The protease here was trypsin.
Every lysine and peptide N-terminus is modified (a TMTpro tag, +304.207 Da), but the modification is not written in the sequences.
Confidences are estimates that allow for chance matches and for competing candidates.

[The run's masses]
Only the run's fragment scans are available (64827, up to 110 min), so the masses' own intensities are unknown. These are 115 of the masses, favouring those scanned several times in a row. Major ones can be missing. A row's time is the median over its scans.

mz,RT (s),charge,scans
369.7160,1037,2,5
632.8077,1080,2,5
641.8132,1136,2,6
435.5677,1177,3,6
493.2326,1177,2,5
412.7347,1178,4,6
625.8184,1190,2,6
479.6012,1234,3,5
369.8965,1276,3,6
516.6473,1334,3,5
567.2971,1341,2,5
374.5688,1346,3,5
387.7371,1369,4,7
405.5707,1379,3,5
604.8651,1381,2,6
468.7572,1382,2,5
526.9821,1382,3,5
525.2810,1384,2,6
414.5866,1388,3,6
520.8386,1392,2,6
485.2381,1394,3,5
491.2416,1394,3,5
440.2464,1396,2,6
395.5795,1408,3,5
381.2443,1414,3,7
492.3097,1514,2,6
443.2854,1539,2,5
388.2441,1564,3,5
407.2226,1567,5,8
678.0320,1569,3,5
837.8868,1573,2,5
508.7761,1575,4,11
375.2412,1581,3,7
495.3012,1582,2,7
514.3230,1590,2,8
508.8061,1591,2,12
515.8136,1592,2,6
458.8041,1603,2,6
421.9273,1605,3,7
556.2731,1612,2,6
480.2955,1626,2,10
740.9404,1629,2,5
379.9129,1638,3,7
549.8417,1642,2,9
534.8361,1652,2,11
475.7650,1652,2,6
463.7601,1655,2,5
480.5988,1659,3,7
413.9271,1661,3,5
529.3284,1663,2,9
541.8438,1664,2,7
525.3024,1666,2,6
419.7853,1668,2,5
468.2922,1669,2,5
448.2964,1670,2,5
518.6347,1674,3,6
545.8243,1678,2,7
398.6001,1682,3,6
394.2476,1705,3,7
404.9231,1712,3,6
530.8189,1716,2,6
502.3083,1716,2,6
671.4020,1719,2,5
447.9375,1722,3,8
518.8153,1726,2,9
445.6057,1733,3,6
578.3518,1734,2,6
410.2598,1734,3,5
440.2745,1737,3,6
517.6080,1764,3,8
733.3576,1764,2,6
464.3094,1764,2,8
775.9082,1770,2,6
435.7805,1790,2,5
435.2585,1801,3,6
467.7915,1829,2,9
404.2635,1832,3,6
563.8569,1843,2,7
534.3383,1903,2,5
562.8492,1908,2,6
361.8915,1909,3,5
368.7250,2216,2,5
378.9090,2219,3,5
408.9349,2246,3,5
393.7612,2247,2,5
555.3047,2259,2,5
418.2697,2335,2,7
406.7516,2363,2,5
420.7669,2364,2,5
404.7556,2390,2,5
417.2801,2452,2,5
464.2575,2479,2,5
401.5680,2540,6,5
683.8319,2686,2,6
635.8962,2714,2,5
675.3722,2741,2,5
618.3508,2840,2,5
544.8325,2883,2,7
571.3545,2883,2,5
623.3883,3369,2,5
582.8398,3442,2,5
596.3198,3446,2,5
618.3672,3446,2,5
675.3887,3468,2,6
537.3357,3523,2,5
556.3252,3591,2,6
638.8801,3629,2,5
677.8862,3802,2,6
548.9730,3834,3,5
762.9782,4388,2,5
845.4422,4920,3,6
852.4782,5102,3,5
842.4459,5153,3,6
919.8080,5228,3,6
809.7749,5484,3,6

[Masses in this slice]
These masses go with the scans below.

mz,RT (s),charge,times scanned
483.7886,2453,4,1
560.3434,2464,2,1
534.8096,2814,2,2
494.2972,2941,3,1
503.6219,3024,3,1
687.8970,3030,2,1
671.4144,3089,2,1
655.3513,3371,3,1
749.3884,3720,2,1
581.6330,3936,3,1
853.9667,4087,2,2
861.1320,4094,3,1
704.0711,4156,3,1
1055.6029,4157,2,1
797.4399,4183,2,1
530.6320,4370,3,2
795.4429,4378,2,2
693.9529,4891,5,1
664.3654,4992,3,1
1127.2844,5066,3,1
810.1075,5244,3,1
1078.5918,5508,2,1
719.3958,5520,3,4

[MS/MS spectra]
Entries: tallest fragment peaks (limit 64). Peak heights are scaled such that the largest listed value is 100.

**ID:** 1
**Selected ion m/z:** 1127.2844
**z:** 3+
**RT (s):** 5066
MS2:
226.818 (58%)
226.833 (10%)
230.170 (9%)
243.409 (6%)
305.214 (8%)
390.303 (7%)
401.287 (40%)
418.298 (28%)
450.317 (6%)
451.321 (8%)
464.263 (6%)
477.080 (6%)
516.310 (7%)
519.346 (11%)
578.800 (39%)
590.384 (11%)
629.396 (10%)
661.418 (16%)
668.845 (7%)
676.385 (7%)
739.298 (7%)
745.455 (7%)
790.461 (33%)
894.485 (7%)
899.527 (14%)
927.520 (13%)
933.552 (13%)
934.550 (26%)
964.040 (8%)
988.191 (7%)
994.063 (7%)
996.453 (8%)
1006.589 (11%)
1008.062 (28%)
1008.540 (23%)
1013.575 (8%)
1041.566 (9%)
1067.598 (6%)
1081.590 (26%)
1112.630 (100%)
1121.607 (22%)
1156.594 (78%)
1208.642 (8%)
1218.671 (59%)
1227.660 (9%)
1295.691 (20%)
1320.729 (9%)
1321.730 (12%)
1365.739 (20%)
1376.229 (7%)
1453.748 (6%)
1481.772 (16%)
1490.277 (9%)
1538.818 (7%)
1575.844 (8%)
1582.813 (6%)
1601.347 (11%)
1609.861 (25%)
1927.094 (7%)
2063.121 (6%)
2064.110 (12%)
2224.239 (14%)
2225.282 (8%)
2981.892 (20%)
Ranking: {"ITAAEHNDPTVEKFPISYEIDILR": "high"}
Identified fragments: 1112.630 y_16^2+; 1156.594 b_8; 1218.671 y_10; 401.287 y_3; 578.800 b_8^2+; 790.461 b_5; 1008.062 b_13^2+; 418.298 b_1; 1081.590 b_14^2+; 1008.540 y_8; 1121.607 y_9; 1295.691 y_19^2+; 1365.739 y_11; 1481.772 y_23^2+; 661.418 b_4; 2224.239 y_16; 899.527 y_12^2+; 927.520 b_6; 519.346 b_2; 590.384 b_3; 1006.589 PTVEKF internal; 629.396 y_5; 1041.566 b_7; 1490.277 b_21^2+; 964.040 y_13^2+; 305.214 cleaved tag; 1013.575 y_14^2+; 516.310 y_4; 1376.229 b_19^2+; 988.191 y_23^3+; 390.303 a_1; 668.845 b_10-H2O^2+; 1927.094 y_13; 1453.748 b_11; 464.263 b_6^2+; 1582.813 b_12
Likely also present: EIEFASLNIPASDIK/2 at m/z 1128.14, with 451.321 y_1; 676.385 b_3; 894.485 b_5; 934.550 y_6; 1208.642 b_8; 1321.730 b_9

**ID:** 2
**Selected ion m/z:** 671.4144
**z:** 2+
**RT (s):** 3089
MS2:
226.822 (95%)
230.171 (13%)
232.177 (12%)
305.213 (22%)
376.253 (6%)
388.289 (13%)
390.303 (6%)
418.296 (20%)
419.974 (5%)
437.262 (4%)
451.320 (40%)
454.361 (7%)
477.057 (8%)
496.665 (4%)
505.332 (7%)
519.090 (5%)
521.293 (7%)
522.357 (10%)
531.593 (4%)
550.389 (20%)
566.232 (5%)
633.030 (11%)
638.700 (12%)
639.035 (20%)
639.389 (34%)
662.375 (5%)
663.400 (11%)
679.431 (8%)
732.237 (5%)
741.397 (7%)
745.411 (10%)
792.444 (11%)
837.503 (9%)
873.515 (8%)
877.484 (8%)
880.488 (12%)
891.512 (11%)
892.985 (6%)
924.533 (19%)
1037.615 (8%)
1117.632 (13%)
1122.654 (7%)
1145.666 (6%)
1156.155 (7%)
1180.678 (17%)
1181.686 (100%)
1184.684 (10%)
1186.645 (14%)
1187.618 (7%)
Ranking: {"LSSAEVK": "medium"}
Identified fragments: 451.320 y_1; 305.213 cleaved tag; 418.296 b_1; 550.389 y_2; 924.533 y_6; 792.444 b_5; 663.400 b_4; 891.512 b_6; 837.503 y_5; 679.431 y_3; 505.332 b_2; 390.303 a_1

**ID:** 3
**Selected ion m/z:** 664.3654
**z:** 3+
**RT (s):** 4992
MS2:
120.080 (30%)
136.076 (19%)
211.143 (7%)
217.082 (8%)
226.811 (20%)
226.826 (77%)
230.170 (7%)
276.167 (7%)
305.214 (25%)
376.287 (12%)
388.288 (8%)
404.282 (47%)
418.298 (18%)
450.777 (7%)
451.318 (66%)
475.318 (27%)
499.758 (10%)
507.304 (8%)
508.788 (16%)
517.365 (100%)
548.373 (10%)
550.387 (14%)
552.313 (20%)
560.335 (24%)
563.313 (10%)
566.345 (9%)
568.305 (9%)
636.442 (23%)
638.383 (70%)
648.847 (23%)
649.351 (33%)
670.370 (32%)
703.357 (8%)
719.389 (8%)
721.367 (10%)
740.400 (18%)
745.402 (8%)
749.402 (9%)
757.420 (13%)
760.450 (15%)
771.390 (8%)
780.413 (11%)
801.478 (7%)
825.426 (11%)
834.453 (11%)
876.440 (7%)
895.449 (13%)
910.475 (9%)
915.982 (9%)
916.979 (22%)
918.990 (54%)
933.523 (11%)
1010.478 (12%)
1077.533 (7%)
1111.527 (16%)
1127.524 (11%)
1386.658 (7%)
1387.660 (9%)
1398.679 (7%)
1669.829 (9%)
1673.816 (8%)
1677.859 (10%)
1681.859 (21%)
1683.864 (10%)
Ranking: unknown

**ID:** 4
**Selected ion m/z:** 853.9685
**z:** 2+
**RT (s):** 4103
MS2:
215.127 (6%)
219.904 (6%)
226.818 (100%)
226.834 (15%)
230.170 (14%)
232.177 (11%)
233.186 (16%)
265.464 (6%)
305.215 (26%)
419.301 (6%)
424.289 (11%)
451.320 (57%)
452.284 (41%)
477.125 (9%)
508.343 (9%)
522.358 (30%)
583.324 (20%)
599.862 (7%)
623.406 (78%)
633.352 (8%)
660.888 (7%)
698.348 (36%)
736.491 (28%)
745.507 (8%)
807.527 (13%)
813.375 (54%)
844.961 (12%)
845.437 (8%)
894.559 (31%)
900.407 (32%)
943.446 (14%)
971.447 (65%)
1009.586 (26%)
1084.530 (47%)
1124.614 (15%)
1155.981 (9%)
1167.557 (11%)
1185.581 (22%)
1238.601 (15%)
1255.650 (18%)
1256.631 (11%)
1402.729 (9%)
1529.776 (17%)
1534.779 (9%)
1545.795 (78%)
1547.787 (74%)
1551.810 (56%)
Ranking: {"FMDDSAITAK": "high"}
Identified fragments: 623.406 y_3; 971.447 b_6; 451.320 y_1; 813.375 b_4; 1084.530 b_7; 452.284 b_1; 698.348 b_3; 900.407 b_5; 894.559 y_6; 522.358 y_2; 736.491 y_4; 1009.586 y_7; 305.215 cleaved tag; 1185.581 b_8; 583.324 b_2; 1255.650 y_9; 1124.614 y_8; 1238.601 b_9-H2O; 943.446 a_6; 807.527 y_5; 844.961 parent-H2O^2+; 424.289 a_1

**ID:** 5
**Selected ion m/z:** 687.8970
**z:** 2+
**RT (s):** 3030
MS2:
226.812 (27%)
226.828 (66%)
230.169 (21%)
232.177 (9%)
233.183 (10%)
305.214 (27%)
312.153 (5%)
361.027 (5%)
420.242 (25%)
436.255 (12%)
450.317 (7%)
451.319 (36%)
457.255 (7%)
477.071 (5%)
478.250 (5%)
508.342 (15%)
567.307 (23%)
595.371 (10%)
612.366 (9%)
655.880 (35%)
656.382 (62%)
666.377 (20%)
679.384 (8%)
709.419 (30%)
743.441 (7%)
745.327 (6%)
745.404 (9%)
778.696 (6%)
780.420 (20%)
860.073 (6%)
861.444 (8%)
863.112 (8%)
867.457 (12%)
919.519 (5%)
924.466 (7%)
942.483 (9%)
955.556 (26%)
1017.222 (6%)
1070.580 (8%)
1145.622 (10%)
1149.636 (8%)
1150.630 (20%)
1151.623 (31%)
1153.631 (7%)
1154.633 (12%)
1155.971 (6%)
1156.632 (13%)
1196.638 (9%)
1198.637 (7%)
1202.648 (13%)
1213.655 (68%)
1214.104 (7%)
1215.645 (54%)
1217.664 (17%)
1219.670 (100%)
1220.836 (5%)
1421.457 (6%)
Ranking: {"DFVNSGK": "medium"}
Identified fragments: 451.319 y_1; 709.419 y_4; 305.214 cleaved tag; 955.556 y_6; 420.242 b_1; 567.307 b_2; 780.420 b_4; 666.377 b_3; 508.342 y_2; 867.457 b_5; 595.371 y_3; 679.384 parent-NH3^2+; 924.466 b_6

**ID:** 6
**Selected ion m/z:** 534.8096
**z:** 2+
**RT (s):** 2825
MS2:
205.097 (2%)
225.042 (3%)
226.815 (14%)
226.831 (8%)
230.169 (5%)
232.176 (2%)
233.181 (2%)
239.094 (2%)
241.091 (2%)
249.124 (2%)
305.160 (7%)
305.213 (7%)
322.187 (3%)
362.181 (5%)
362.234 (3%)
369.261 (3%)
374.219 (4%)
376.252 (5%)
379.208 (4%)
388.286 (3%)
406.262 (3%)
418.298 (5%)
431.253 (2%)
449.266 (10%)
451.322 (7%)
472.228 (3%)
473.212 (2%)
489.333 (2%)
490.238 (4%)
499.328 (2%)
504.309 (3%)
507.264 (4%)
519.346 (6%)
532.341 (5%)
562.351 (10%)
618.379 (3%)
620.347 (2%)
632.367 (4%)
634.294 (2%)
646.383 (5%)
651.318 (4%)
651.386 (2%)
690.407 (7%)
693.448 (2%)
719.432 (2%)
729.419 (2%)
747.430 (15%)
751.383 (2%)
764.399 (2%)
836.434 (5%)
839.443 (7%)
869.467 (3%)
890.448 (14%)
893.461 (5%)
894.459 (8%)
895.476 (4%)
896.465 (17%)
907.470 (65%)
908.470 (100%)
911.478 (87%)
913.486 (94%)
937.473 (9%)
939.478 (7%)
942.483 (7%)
Ranking: {"GSLQGFR": "fairly high"}
Identified fragments: 747.430 b_5; 449.266 b_2; 562.351 b_3; 305.213 cleaved tag; 305.160 y_2-NH3; 690.407 b_4; 362.181 y_3-NH3; 490.238 y_4-NH3; 379.208 y_3; 507.264 y_4; 322.187 y_2; 362.234 b_1; 719.432 a_5; 431.253 b_2-H2O; 729.419 b_5-H2O; 620.347 y_5

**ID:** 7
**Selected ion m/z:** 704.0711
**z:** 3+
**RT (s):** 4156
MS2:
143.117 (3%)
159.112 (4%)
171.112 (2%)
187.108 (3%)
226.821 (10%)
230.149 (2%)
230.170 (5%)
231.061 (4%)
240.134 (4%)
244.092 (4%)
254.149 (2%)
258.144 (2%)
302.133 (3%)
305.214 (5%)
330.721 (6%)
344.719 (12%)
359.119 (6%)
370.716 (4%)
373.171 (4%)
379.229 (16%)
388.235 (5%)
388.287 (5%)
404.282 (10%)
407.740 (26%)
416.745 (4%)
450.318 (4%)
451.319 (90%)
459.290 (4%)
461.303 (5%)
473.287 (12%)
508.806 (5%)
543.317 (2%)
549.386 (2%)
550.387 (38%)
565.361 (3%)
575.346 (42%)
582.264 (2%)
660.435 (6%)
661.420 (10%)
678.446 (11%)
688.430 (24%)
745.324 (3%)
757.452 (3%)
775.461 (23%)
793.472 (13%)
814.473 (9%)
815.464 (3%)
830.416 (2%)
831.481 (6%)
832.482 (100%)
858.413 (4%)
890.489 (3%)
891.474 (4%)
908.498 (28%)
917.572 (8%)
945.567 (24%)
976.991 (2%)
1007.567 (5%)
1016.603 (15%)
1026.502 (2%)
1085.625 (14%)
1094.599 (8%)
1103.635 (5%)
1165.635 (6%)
Ranking: {"VGNISGIASVDDQVK": "high"}
Identified fragments: 832.482 b_6; 451.319 y_1; 575.346 b_3; 550.387 y_2; 908.498 y_5; 945.567 b_7; 688.430 b_4; 775.461 b_5; 1016.603 b_8; 1085.625 b_9-H2O; 793.472 y_4; 678.446 y_3; 404.282 b_1; 661.420 y_3-NH3; 814.473 b_6-H2O; 1094.599 y_7; 917.572 a_7; 359.119 DDQ internal; 660.435 y_3-H2O; 1165.635 y_8; 461.303 b_2; 305.214 cleaved tag; 388.235 y_4-H2O^2+; 1103.635 b_9; 1007.567 y_6; 159.112 SV-CO internal; 891.474 y_5-NH3; 231.061 DD internal; 373.171 ASVD internal; 240.134 ISG-H2O internal; 244.092 DQ internal; 890.489 y_5-H2O; 757.452 b_5-H2O; 302.133 SVD internal; 187.108 SV internal; 143.117 GI-CO internal; 815.464 b_6-NH3; 171.112 GI internal; 258.144 ISG internal

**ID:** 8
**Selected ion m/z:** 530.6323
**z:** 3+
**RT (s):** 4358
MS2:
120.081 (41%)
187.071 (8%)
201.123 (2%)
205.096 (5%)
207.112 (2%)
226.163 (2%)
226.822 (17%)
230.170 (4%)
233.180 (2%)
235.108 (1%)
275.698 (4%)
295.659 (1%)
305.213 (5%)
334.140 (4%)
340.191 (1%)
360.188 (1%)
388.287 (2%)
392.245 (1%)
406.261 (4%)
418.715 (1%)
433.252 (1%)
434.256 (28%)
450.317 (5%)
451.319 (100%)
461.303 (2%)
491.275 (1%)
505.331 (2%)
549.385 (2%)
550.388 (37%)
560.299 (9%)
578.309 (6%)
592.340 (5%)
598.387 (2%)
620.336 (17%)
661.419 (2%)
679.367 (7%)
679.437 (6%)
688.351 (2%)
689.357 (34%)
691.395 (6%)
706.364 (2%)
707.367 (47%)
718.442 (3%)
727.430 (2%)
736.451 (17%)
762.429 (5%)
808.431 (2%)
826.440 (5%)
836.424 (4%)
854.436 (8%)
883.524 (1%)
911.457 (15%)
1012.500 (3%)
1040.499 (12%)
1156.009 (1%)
Ranking: {"EWSFGEVK": "high"}
Identified fragments: 451.319 y_1; 707.367 b_3; 120.081 imm. F; 550.388 y_2; 689.357 b_3-H2O; 434.256 b_1; 620.336 b_2; 736.451 y_4; 911.457 b_5; 1040.499 b_6; 854.436 b_4; 187.071 GE internal; 679.367 a_3; 679.437 y_3; 826.440 a_4; 592.340 a_2; 305.213 cleaved tag; 205.096 FG internal; 406.261 a_1; 836.424 b_4-H2O; 334.140 FGE internal; 275.698 y_2^2+; 1012.500 a_6; 718.442 y_4-H2O; 207.112 SF-CO internal; 661.419 y_3-H2O; 226.163 y_1^2+; 883.524 y_5; 235.108 SF internal

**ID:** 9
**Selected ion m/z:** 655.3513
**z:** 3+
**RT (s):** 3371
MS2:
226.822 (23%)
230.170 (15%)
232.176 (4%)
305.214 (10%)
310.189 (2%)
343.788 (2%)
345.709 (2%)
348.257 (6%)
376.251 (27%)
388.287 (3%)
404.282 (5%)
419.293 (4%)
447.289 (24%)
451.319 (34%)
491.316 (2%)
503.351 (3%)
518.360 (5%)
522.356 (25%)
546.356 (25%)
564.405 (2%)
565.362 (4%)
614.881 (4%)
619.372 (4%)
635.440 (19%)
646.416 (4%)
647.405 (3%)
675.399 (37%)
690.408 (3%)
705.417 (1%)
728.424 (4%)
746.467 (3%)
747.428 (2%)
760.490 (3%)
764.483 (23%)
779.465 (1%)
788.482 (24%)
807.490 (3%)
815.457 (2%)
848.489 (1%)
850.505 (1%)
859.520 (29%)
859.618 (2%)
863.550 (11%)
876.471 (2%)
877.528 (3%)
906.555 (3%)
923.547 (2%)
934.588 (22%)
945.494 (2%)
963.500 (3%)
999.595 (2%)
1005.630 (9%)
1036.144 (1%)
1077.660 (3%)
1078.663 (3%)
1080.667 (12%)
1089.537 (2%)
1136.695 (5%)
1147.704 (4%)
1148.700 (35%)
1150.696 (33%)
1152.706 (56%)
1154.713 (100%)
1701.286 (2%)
Ranking: {"SVQAGESWSYNK": "fairly high"}
Identified fragments: 451.319 y_1; 305.214 cleaved tag; 619.372 b_3; 565.362 y_2; 728.424 y_3; 963.500 b_7; 690.408 b_4; 876.471 b_6; 945.494 b_7-H2O; 747.428 b_5; 491.316 b_2; 815.457 y_4

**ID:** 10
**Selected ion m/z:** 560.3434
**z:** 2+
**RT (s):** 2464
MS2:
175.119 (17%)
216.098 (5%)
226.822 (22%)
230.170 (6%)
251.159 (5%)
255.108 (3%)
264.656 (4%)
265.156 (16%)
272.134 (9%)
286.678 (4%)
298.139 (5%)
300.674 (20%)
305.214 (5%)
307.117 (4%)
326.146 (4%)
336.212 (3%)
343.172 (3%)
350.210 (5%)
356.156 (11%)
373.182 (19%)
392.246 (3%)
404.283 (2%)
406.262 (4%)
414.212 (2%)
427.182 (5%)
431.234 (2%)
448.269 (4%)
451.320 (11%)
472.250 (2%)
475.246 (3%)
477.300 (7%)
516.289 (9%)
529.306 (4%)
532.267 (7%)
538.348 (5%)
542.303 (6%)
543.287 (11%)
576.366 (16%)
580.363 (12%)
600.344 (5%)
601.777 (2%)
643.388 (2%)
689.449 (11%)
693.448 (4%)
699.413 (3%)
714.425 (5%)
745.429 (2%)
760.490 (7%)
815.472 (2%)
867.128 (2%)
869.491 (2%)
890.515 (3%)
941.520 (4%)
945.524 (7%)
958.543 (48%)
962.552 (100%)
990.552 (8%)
Ranking: {"TAVLAQGR": "high"}
Identified fragments: 175.119 y_1; 576.366 b_3; 689.449 b_4; 760.490 b_5; 477.300 b_2; 305.214 cleaved tag; 714.425 y_7; 406.262 b_1; 343.172 y_3-NH3; 414.212 y_4-NH3; 643.388 y_6; 431.234 y_4

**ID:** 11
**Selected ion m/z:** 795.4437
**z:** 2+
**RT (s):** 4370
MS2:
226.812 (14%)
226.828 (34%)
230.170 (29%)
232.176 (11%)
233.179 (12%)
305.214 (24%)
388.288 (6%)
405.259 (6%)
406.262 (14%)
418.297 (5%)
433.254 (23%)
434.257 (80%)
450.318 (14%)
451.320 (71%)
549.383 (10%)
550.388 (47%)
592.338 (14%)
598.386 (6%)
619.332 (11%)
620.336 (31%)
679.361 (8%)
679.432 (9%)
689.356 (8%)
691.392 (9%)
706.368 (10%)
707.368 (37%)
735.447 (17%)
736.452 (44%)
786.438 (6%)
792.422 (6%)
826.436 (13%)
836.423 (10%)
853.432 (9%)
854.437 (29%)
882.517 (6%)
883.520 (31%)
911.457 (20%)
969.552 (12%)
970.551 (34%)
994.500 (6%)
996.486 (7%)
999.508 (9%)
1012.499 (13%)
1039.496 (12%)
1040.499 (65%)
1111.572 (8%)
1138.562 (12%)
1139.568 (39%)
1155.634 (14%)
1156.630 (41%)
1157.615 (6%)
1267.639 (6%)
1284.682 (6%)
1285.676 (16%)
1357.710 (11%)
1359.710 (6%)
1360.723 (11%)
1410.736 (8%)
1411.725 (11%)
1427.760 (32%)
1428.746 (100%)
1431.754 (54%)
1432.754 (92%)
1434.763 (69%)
Same neutral mass as scan 8, at another charge and at about the same time. The peaks in common include scan 8's b_4, b_5, b_6, y_1, y_2, y_3, y_4 and y_5.
Ranking: {"EWSFGEVK": "high"}
Identified fragments: 434.257 b_1; 451.320 y_1; 1040.499 b_6; 550.388 y_2; 736.452 y_4; 1156.630 y_7; 1139.568 b_7; 707.368 b_3; 970.551 y_6; 620.336 b_2; 883.520 y_5; 854.437 b_4; 305.214 cleaved tag; 433.254 y_5-H2O^2+; 911.457 b_5; 406.262 a_1; 592.338 a_2; 826.436 a_4; 1012.499 a_6; 836.423 b_4-H2O; 679.432 y_3; 689.356 b_3-H2O; 1111.572 a_7; 786.438 parent-H2O^2+

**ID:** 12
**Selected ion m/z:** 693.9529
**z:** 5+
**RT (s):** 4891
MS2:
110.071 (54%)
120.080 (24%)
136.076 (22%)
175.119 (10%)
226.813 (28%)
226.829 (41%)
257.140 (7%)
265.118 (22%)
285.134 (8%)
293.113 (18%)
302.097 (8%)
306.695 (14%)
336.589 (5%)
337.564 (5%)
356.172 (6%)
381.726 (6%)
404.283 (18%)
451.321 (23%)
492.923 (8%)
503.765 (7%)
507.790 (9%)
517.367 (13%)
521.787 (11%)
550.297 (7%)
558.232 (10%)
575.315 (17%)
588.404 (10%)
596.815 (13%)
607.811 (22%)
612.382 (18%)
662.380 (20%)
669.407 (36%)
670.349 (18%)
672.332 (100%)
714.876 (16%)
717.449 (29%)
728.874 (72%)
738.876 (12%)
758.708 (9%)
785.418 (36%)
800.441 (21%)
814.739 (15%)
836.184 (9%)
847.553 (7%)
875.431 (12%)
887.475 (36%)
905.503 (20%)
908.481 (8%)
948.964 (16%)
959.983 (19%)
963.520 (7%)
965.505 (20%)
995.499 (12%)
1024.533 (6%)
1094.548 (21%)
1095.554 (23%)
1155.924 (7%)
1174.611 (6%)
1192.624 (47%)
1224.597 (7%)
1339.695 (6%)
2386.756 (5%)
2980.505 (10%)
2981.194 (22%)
Ranking: {"VLAEMGHGDEIIFSDAHFPAHSMGPQVIR": "high"}
Identified fragments: 672.332 b_10^2+; 728.874 b_11^2+; 110.071 imm. H; 1192.624 y_11; 785.418 b_12^2+; 669.407 y_6; 887.475 y_8; 717.449 b_4; 120.080 imm. F; 607.811 b_9^2+; 800.441 y_7; 905.503 b_6; 959.983 b_15^2+; 404.283 b_1; 670.349 y_12^2+; 612.382 y_5; 948.964 y_17^2+; 814.739 b_20^3+; 306.695 y_5^2+; 517.367 b_2; 596.815 y_11^2+; 875.431 y_16^2+; 995.499 b_16^2+; 738.876 y_13^2+; 521.787 b_7^2+; 175.119 y_1; 588.404 b_3; 758.708 b_18^3+; 492.923 y_13^3+; 302.097 GDE internal; 285.134 HF internal; 257.140 HF-CO internal; 550.297 b_8^2+; 503.765 y_9-H2O^2+; 356.172 AHF internal; 1339.695 y_12; 1174.611 y_11-H2O; 1024.533 y_9

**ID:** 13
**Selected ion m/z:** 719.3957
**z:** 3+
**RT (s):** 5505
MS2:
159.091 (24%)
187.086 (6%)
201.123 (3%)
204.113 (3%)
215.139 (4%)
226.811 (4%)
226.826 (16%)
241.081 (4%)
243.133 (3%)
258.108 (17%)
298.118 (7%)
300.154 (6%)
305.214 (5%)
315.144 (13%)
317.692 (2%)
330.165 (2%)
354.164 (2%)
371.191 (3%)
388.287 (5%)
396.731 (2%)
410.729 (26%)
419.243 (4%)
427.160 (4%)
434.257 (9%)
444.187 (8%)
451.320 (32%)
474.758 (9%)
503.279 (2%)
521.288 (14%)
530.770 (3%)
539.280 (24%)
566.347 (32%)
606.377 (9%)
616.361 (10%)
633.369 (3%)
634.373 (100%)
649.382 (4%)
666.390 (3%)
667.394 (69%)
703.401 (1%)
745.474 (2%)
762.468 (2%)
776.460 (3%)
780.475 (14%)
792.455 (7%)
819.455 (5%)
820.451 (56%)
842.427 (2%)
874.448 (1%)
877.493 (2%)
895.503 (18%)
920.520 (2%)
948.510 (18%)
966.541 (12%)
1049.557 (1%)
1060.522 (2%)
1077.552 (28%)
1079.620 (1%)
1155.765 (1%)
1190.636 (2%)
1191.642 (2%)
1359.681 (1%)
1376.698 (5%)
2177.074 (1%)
Ranking: {"ESLWQELADITDK": "high"}
Identified fragments: 634.373 b_3; 667.394 y_3; 820.451 b_4; 566.347 y_2; 451.320 y_1; 1077.552 b_6; 159.091 imm. W; 948.510 b_5; 895.503 y_5; 258.108 QE internal; 521.288 b_2; 780.475 y_4; 315.144 WQ internal; 966.541 y_6; 616.361 b_3-H2O; 434.257 b_1; 606.377 a_3; 444.187 WQE internal; 792.455 a_4; 300.154 LAD internal; 1376.698 b_9; 305.214 cleaved tag; 649.382 y_3-H2O; 215.139 IT internal; 201.123 SL internal; 243.133 EL internal; 371.191 QEL internal; 1191.642 y_8-NH3; 1060.522 b_6-NH3; 330.165 DIT internal; 503.279 b_2-H2O; 1190.636 b_7; 762.468 y_4-H2O; 877.493 y_5-H2O; 920.520 a_5; 1079.620 y_7; 1359.681 b_9-NH3; 1049.557 a_6

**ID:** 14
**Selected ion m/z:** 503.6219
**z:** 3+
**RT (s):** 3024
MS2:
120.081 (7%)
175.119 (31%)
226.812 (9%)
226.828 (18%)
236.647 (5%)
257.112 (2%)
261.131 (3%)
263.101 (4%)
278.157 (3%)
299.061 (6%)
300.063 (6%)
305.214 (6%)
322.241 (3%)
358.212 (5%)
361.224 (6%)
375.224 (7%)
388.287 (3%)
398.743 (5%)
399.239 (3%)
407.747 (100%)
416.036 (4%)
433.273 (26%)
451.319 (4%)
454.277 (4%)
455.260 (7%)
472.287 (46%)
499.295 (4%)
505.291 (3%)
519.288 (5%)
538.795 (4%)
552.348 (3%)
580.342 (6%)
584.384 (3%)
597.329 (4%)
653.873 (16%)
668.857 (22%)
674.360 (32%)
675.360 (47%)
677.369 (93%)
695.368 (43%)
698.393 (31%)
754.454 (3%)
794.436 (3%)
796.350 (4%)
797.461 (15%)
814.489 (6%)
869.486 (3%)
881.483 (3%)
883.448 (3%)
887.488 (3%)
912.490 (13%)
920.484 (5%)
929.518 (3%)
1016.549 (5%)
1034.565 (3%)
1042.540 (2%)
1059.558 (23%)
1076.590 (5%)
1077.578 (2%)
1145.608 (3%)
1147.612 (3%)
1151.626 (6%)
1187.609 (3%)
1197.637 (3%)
Ranking: {"QFDVSRPSLR": "high"}
Identified fragments: 407.747 y_7^2+; 472.287 y_4; 695.368 b_3; 698.393 y_6-NH3; 175.119 y_1; 433.273 b_1; 1059.558 y_9-NH3; 797.461 y_7-NH3; 912.490 y_8-NH3; 455.260 y_4-NH3; 120.081 imm. F; 305.214 cleaved tag; 580.342 b_2; 814.489 y_7; 358.212 y_6^2+; 236.647 y_4^2+; 398.743 y_7-H2O^2+; 1076.590 y_9; 519.288 b_6^2+; 263.101 FD internal; 538.795 y_9^2+; 454.277 y_4-H2O; 552.348 a_2; 399.239 y_7-NH3^2+; 794.436 b_4; 929.518 y_8

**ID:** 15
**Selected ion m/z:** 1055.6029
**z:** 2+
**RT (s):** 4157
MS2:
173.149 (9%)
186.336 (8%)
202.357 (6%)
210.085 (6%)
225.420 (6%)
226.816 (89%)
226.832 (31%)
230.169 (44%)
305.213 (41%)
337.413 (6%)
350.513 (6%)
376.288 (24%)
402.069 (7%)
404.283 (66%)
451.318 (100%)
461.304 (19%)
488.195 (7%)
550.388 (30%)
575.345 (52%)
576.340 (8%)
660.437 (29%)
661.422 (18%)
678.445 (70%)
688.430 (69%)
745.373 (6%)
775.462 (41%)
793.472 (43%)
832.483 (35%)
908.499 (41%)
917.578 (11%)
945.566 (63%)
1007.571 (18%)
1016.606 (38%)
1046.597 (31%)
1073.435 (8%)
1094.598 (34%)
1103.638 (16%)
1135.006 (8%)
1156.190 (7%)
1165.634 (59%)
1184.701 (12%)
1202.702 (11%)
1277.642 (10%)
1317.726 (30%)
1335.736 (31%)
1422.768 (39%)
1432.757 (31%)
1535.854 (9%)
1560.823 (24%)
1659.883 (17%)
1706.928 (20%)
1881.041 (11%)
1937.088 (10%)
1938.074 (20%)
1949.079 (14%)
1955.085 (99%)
Same neutral mass as scan 7, at another charge and at about the same time. Recurring here: scan 7's y_1, y_2, y_3, y_4, y_5, y_6, y_7 and y_8.
Ranking: {"VGNISGIASVDDQVK": "high"}
Identified fragments: 451.318 y_1; 678.445 y_3; 688.430 b_4; 404.283 b_1; 945.566 b_7; 1165.634 y_8; 575.345 b_3; 793.472 y_4; 775.462 b_5; 908.499 y_5; 305.213 cleaved tag; 1422.768 y_11; 1016.606 b_8; 832.483 b_6; 1094.598 y_7; 1335.736 y_10; 1046.597 parent-H2O^2+; 1432.757 b_12; 550.388 y_2; 1317.726 b_11; 660.437 y_3-H2O; 1560.823 b_13; 376.288 a_1; 1706.928 y_14; 461.304 b_2; 661.422 y_3-NH3; 1007.571 y_6; 1659.883 b_14; 1103.638 b_9; 1184.701 b_10-H2O; 1202.702 b_10; 917.578 a_7; 1535.854 y_12

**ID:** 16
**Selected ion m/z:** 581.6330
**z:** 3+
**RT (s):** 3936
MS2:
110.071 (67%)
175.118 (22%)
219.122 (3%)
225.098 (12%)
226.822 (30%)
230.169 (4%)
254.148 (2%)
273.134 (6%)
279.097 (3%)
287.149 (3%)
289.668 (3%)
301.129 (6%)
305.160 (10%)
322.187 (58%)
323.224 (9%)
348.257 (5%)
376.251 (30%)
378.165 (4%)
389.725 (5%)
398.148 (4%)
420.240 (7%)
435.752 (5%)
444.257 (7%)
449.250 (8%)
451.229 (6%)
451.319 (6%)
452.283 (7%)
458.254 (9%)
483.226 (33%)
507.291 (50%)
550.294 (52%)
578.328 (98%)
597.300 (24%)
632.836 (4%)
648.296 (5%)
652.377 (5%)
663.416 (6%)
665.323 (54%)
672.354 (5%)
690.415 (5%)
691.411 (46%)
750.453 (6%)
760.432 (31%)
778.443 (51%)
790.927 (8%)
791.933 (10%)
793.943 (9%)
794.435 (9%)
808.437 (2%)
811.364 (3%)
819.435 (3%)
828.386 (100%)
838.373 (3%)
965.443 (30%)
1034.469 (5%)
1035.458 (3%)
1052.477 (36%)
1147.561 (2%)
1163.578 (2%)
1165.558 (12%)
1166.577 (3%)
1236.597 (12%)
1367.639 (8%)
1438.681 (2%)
Ranking: {"AMALSHYDVEFR": "high"}
Identified fragments: 828.386 y_6; 578.328 b_3; 110.071 imm. H; 322.187 y_2; 665.323 y_5; 550.294 y_4; 778.443 b_5; 507.291 b_2; 691.411 b_4; 1052.477 y_8; 483.226 y_7^2+; 760.432 b_5-H2O; 965.443 y_7; 376.251 b_1; 597.300 b_8^2+; 175.118 y_1; 1165.558 y_9; 1236.597 y_10; 225.098 SH internal; 305.160 y_2-NH3; 458.254 b_6^2+; 449.250 b_6-H2O^2+; 1367.639 y_11; 451.229 y_3; 273.134 HY-CO internal; 663.416 a_4; 750.453 a_5; 301.129 HY internal; 1034.469 y_8-H2O; 648.296 y_5-NH3; 348.257 a_1; 378.165 YDV internal; 279.097 YD internal; 811.364 y_6-NH3; 1035.458 y_8-NH3

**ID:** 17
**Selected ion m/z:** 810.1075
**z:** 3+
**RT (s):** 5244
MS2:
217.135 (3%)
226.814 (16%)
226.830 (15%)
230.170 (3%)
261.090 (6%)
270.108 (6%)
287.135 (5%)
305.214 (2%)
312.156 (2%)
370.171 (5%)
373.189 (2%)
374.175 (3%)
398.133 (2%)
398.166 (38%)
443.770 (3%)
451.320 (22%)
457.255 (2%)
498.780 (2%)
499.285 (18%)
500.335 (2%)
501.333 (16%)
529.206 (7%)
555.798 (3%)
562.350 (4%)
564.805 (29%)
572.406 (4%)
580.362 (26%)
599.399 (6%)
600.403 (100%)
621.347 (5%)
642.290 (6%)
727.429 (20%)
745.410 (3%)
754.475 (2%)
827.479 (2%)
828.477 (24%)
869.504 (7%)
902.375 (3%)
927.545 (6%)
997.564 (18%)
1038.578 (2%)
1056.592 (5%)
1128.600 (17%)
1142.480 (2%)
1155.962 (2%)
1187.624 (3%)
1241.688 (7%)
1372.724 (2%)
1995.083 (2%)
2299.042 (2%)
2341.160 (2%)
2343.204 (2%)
Ranking: {"PVVPGDQMIMEVTFEK": "high"}
Identified fragments: 600.403 b_3; 398.166 PGDQ internal; 580.362 y_2; 828.477 y_4; 451.320 y_1; 727.429 y_3; 997.564 b_7; 1128.600 b_8; 501.333 b_2; 1241.688 b_9; 529.206 PGDQM internal; 869.504 b_6; 642.290 PGDQMI internal; 927.545 y_5; 270.108 PGD internal; 261.090 ME internal; 1056.592 y_6; 572.406 a_3; 562.350 y_2-H2O; 1187.624 y_7; 374.175 IME internal; 305.214 cleaved tag; 1372.724 b_10; 754.475 b_5; 1038.578 y_6-H2O; 373.189 QMI internal

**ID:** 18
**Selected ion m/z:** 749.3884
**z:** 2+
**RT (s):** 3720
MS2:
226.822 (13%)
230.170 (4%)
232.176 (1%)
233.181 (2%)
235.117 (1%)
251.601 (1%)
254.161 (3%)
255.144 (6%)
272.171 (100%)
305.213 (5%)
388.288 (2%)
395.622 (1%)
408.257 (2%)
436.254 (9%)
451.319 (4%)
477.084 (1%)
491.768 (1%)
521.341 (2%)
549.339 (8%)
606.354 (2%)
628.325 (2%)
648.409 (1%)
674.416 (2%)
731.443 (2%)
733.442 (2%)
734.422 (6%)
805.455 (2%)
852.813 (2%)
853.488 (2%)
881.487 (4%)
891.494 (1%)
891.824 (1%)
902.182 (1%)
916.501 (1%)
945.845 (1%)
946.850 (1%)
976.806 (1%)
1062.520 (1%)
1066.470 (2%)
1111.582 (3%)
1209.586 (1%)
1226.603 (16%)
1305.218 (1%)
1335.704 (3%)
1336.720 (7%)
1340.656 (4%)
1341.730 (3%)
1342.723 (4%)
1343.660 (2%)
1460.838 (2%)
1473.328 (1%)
Ranking: {"MIGQFTEDPR": "high"}
Identified fragments: 272.171 y_2; 1226.603 b_8; 436.254 b_1; 549.339 b_2; 255.144 y_2-NH3; 734.422 b_4; 305.213 cleaved tag; 881.487 b_5; 1111.582 b_7; 254.161 y_2-H2O; 606.354 b_3; 408.257 a_1; 853.488 a_5; 521.341 a_2; 1209.586 b_8-NH3; 1062.520 y_9

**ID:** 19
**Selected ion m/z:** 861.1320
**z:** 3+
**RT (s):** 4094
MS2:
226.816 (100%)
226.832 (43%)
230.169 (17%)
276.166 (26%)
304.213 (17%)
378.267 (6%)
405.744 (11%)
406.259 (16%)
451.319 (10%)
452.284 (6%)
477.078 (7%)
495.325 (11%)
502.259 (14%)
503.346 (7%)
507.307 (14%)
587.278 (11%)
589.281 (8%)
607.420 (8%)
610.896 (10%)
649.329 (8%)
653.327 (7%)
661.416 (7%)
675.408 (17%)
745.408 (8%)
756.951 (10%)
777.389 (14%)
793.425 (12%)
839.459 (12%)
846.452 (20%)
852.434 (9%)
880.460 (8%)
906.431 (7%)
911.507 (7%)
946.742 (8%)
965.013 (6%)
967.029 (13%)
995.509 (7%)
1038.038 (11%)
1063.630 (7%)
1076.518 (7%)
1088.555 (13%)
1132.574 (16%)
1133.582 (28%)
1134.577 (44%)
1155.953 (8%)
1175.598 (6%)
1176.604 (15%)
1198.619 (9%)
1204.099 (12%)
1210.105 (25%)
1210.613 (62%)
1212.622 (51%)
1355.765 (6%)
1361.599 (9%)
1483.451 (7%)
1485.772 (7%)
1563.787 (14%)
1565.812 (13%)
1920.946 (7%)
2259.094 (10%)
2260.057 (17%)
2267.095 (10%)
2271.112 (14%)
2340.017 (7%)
Ranking: {"TTPALKEYYEQFPETR": "high"}
Identified fragments: 276.166 y_2; 675.408 b_4; 406.259 b_1; 507.307 b_2; 502.259 y_4; 777.389 y_6; 1088.555 y_15^2+; 967.029 b_11^2+; 1038.038 y_14^2+; 756.951 b_8^2+; 610.896 b_6^2+; 1361.599 y_10; 649.329 y_5; 906.431 y_7; 378.267 a_1

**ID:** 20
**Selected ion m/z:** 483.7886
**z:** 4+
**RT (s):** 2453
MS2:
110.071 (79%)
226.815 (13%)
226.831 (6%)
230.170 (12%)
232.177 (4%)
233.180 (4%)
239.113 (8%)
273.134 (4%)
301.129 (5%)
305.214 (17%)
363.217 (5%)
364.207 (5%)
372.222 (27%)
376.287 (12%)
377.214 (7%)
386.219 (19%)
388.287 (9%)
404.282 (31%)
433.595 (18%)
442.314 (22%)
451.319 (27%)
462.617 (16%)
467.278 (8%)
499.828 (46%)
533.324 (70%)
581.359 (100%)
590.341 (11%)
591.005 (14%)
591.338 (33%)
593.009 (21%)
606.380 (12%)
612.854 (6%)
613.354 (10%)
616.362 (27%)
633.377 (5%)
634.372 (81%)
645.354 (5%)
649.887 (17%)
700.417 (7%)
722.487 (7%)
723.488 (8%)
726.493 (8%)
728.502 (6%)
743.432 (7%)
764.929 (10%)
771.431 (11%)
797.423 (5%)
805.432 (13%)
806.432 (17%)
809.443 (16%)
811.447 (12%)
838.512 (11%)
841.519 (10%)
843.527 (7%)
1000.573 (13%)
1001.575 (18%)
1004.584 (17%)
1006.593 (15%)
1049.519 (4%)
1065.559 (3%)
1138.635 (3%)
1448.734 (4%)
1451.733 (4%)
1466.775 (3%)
Ranking: {"VQ[+0.9840]THYDKK": "high"}
Identified fragments: 581.359 y_4^2+; 634.372 b_3; 110.071 imm. H; 533.324 b_2; 499.828 y_3^2+; 404.282 b_1; 616.362 b_3-H2O; 451.319 y_1; 442.314 y_2^2+; 386.219 b_4^2+; 433.595 y_5^3+; 305.214 cleaved tag; 649.887 y_5^2+; 376.287 a_1; 606.380 a_3; 771.431 b_4; 764.929 y_7^2+; 239.113 TH internal; 467.278 y_6^3+; 700.417 y_6^2+; 743.432 a_4; 377.214 b_4-H2O^2+; 301.129 HY internal; 273.134 HY-CO internal; 1049.519 b_6

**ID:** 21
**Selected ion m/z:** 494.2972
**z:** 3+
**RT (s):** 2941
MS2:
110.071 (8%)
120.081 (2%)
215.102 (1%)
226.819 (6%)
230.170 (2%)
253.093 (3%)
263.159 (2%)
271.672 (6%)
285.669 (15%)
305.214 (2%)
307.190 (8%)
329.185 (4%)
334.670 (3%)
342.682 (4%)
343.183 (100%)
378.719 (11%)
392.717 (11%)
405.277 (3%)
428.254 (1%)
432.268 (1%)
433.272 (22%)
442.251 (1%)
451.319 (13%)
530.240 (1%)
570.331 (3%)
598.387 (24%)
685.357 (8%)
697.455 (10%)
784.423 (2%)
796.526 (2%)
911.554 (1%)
Ranking: {"QHDVVFK": "high"}
Identified fragments: 343.183 b_3^2+; 598.387 y_2; 433.272 b_1; 285.669 b_2^2+; 451.319 y_1; 392.717 b_4^2+; 697.455 y_3; 110.071 imm. H; 685.357 b_3; 334.670 b_3-NH3^2+; 253.093 HD internal; 405.277 a_1; 570.331 b_2; 305.214 cleaved tag; 796.526 y_4; 784.423 b_4; 120.081 imm. F; 911.554 y_5; 442.251 b_5^2+; 215.102 DV internal

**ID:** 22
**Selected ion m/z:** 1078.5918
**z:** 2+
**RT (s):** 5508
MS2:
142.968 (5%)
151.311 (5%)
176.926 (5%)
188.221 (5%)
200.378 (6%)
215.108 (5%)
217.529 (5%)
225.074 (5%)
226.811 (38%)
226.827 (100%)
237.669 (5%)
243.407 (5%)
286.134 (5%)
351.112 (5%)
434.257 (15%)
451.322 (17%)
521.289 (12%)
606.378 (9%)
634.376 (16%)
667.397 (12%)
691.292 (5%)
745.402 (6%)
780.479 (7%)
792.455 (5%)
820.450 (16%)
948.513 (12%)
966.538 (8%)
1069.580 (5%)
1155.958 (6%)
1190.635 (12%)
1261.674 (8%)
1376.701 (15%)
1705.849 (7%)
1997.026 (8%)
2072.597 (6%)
Same neutral mass as scan 13, in a different charge state and at about the same time. Recurring here: that scan's b_4, b_5, b_7, b_9, y_1, y_3, y_4 and y_6.
Ranking: {"ESLWQELADITDK": "high"}
Identified fragments: 451.322 y_1; 820.450 b_4; 634.376 b_3; 434.257 b_1; 1376.701 b_9; 667.397 y_3; 521.289 b_2; 948.513 b_5; 1190.635 b_7; 606.378 a_3; 966.538 y_6; 1261.674 b_8; 1705.849 b_12; 780.479 y_4; 792.455 a_4; 1069.580 parent-H2O^2+

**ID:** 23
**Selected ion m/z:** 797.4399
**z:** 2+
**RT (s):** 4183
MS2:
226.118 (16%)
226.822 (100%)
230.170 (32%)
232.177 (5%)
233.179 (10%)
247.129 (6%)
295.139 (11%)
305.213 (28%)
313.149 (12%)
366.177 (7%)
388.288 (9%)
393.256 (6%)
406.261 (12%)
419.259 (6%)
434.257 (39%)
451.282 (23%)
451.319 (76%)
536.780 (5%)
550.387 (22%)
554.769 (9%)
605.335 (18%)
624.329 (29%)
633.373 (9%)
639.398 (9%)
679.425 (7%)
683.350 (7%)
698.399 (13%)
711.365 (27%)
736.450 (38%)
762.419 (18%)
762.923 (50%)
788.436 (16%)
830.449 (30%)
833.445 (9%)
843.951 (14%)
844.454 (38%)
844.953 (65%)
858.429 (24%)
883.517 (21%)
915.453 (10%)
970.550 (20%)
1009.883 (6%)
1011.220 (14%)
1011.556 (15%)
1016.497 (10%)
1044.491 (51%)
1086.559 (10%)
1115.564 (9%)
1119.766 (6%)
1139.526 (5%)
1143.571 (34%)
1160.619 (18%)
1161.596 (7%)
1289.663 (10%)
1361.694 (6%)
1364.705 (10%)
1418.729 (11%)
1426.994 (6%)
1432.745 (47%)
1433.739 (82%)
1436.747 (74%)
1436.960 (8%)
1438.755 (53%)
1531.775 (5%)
Compared with scan 8, the neutral mass is about 3.99 Da heavier. Shared peaks include that scan's b_1, y_1, y_2, y_3, y_4 and y_5. Shifted by that mass: scan 8's b_2 to 624.329, b_3 to 711.365, b_4 to 858.429, b_5 to 915.453, b_6 to 1044.491.
Ranking: {"EW[+3.9949]SFGEVK": "fairly high"}
Identified fragments: 451.319 y_1; 1044.491 b_6; 434.257 b_1; 736.450 y_4; 1143.571 b_7; 624.329 b_2; 305.213 cleaved tag; 711.365 b_3; 858.429 b_4; 550.387 y_2; 883.517 y_5; 970.550 y_6; 1160.619 y_7; 788.436 parent-H2O^2+; 406.261 a_1; 915.453 b_5; 1016.497 a_6; 1115.564 a_7; 679.425 y_3

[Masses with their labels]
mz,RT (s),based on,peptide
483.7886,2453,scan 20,VQ[+0.9840]THYDKK
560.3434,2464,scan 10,TAVLAQGR
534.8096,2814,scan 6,GSLQGFR
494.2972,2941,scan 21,QHDVVFK
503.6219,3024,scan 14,QFDVSRPSLR
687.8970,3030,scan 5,DFVNSGK (uncertain)
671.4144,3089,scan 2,LSSAEVK (uncertain)
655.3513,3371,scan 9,SVQAGESWSYNK
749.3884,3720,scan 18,MIGQFTEDPR
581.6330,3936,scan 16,AMALSHYDVEFR
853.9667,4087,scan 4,FMDDSAITAK
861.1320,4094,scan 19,TTPALKEYYEQFPETR
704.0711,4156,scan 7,VGNISGIASVDDQVK
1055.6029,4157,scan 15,VGNISGIASVDDQVK
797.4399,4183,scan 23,EW[+3.9949]SFGEVK
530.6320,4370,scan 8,EWSFGEVK
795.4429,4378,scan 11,EWSFGEVK
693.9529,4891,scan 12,VLAEMGHGDEIIFSDAHFPAHSMGPQVIR
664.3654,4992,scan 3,unknown
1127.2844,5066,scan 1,ITAAEHNDPTVEKFPISYEIDILR
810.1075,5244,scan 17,PVVPGDQMIMEVTFEK
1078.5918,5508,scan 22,ESLWQELADITDK
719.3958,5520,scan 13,ESLWQELADITDK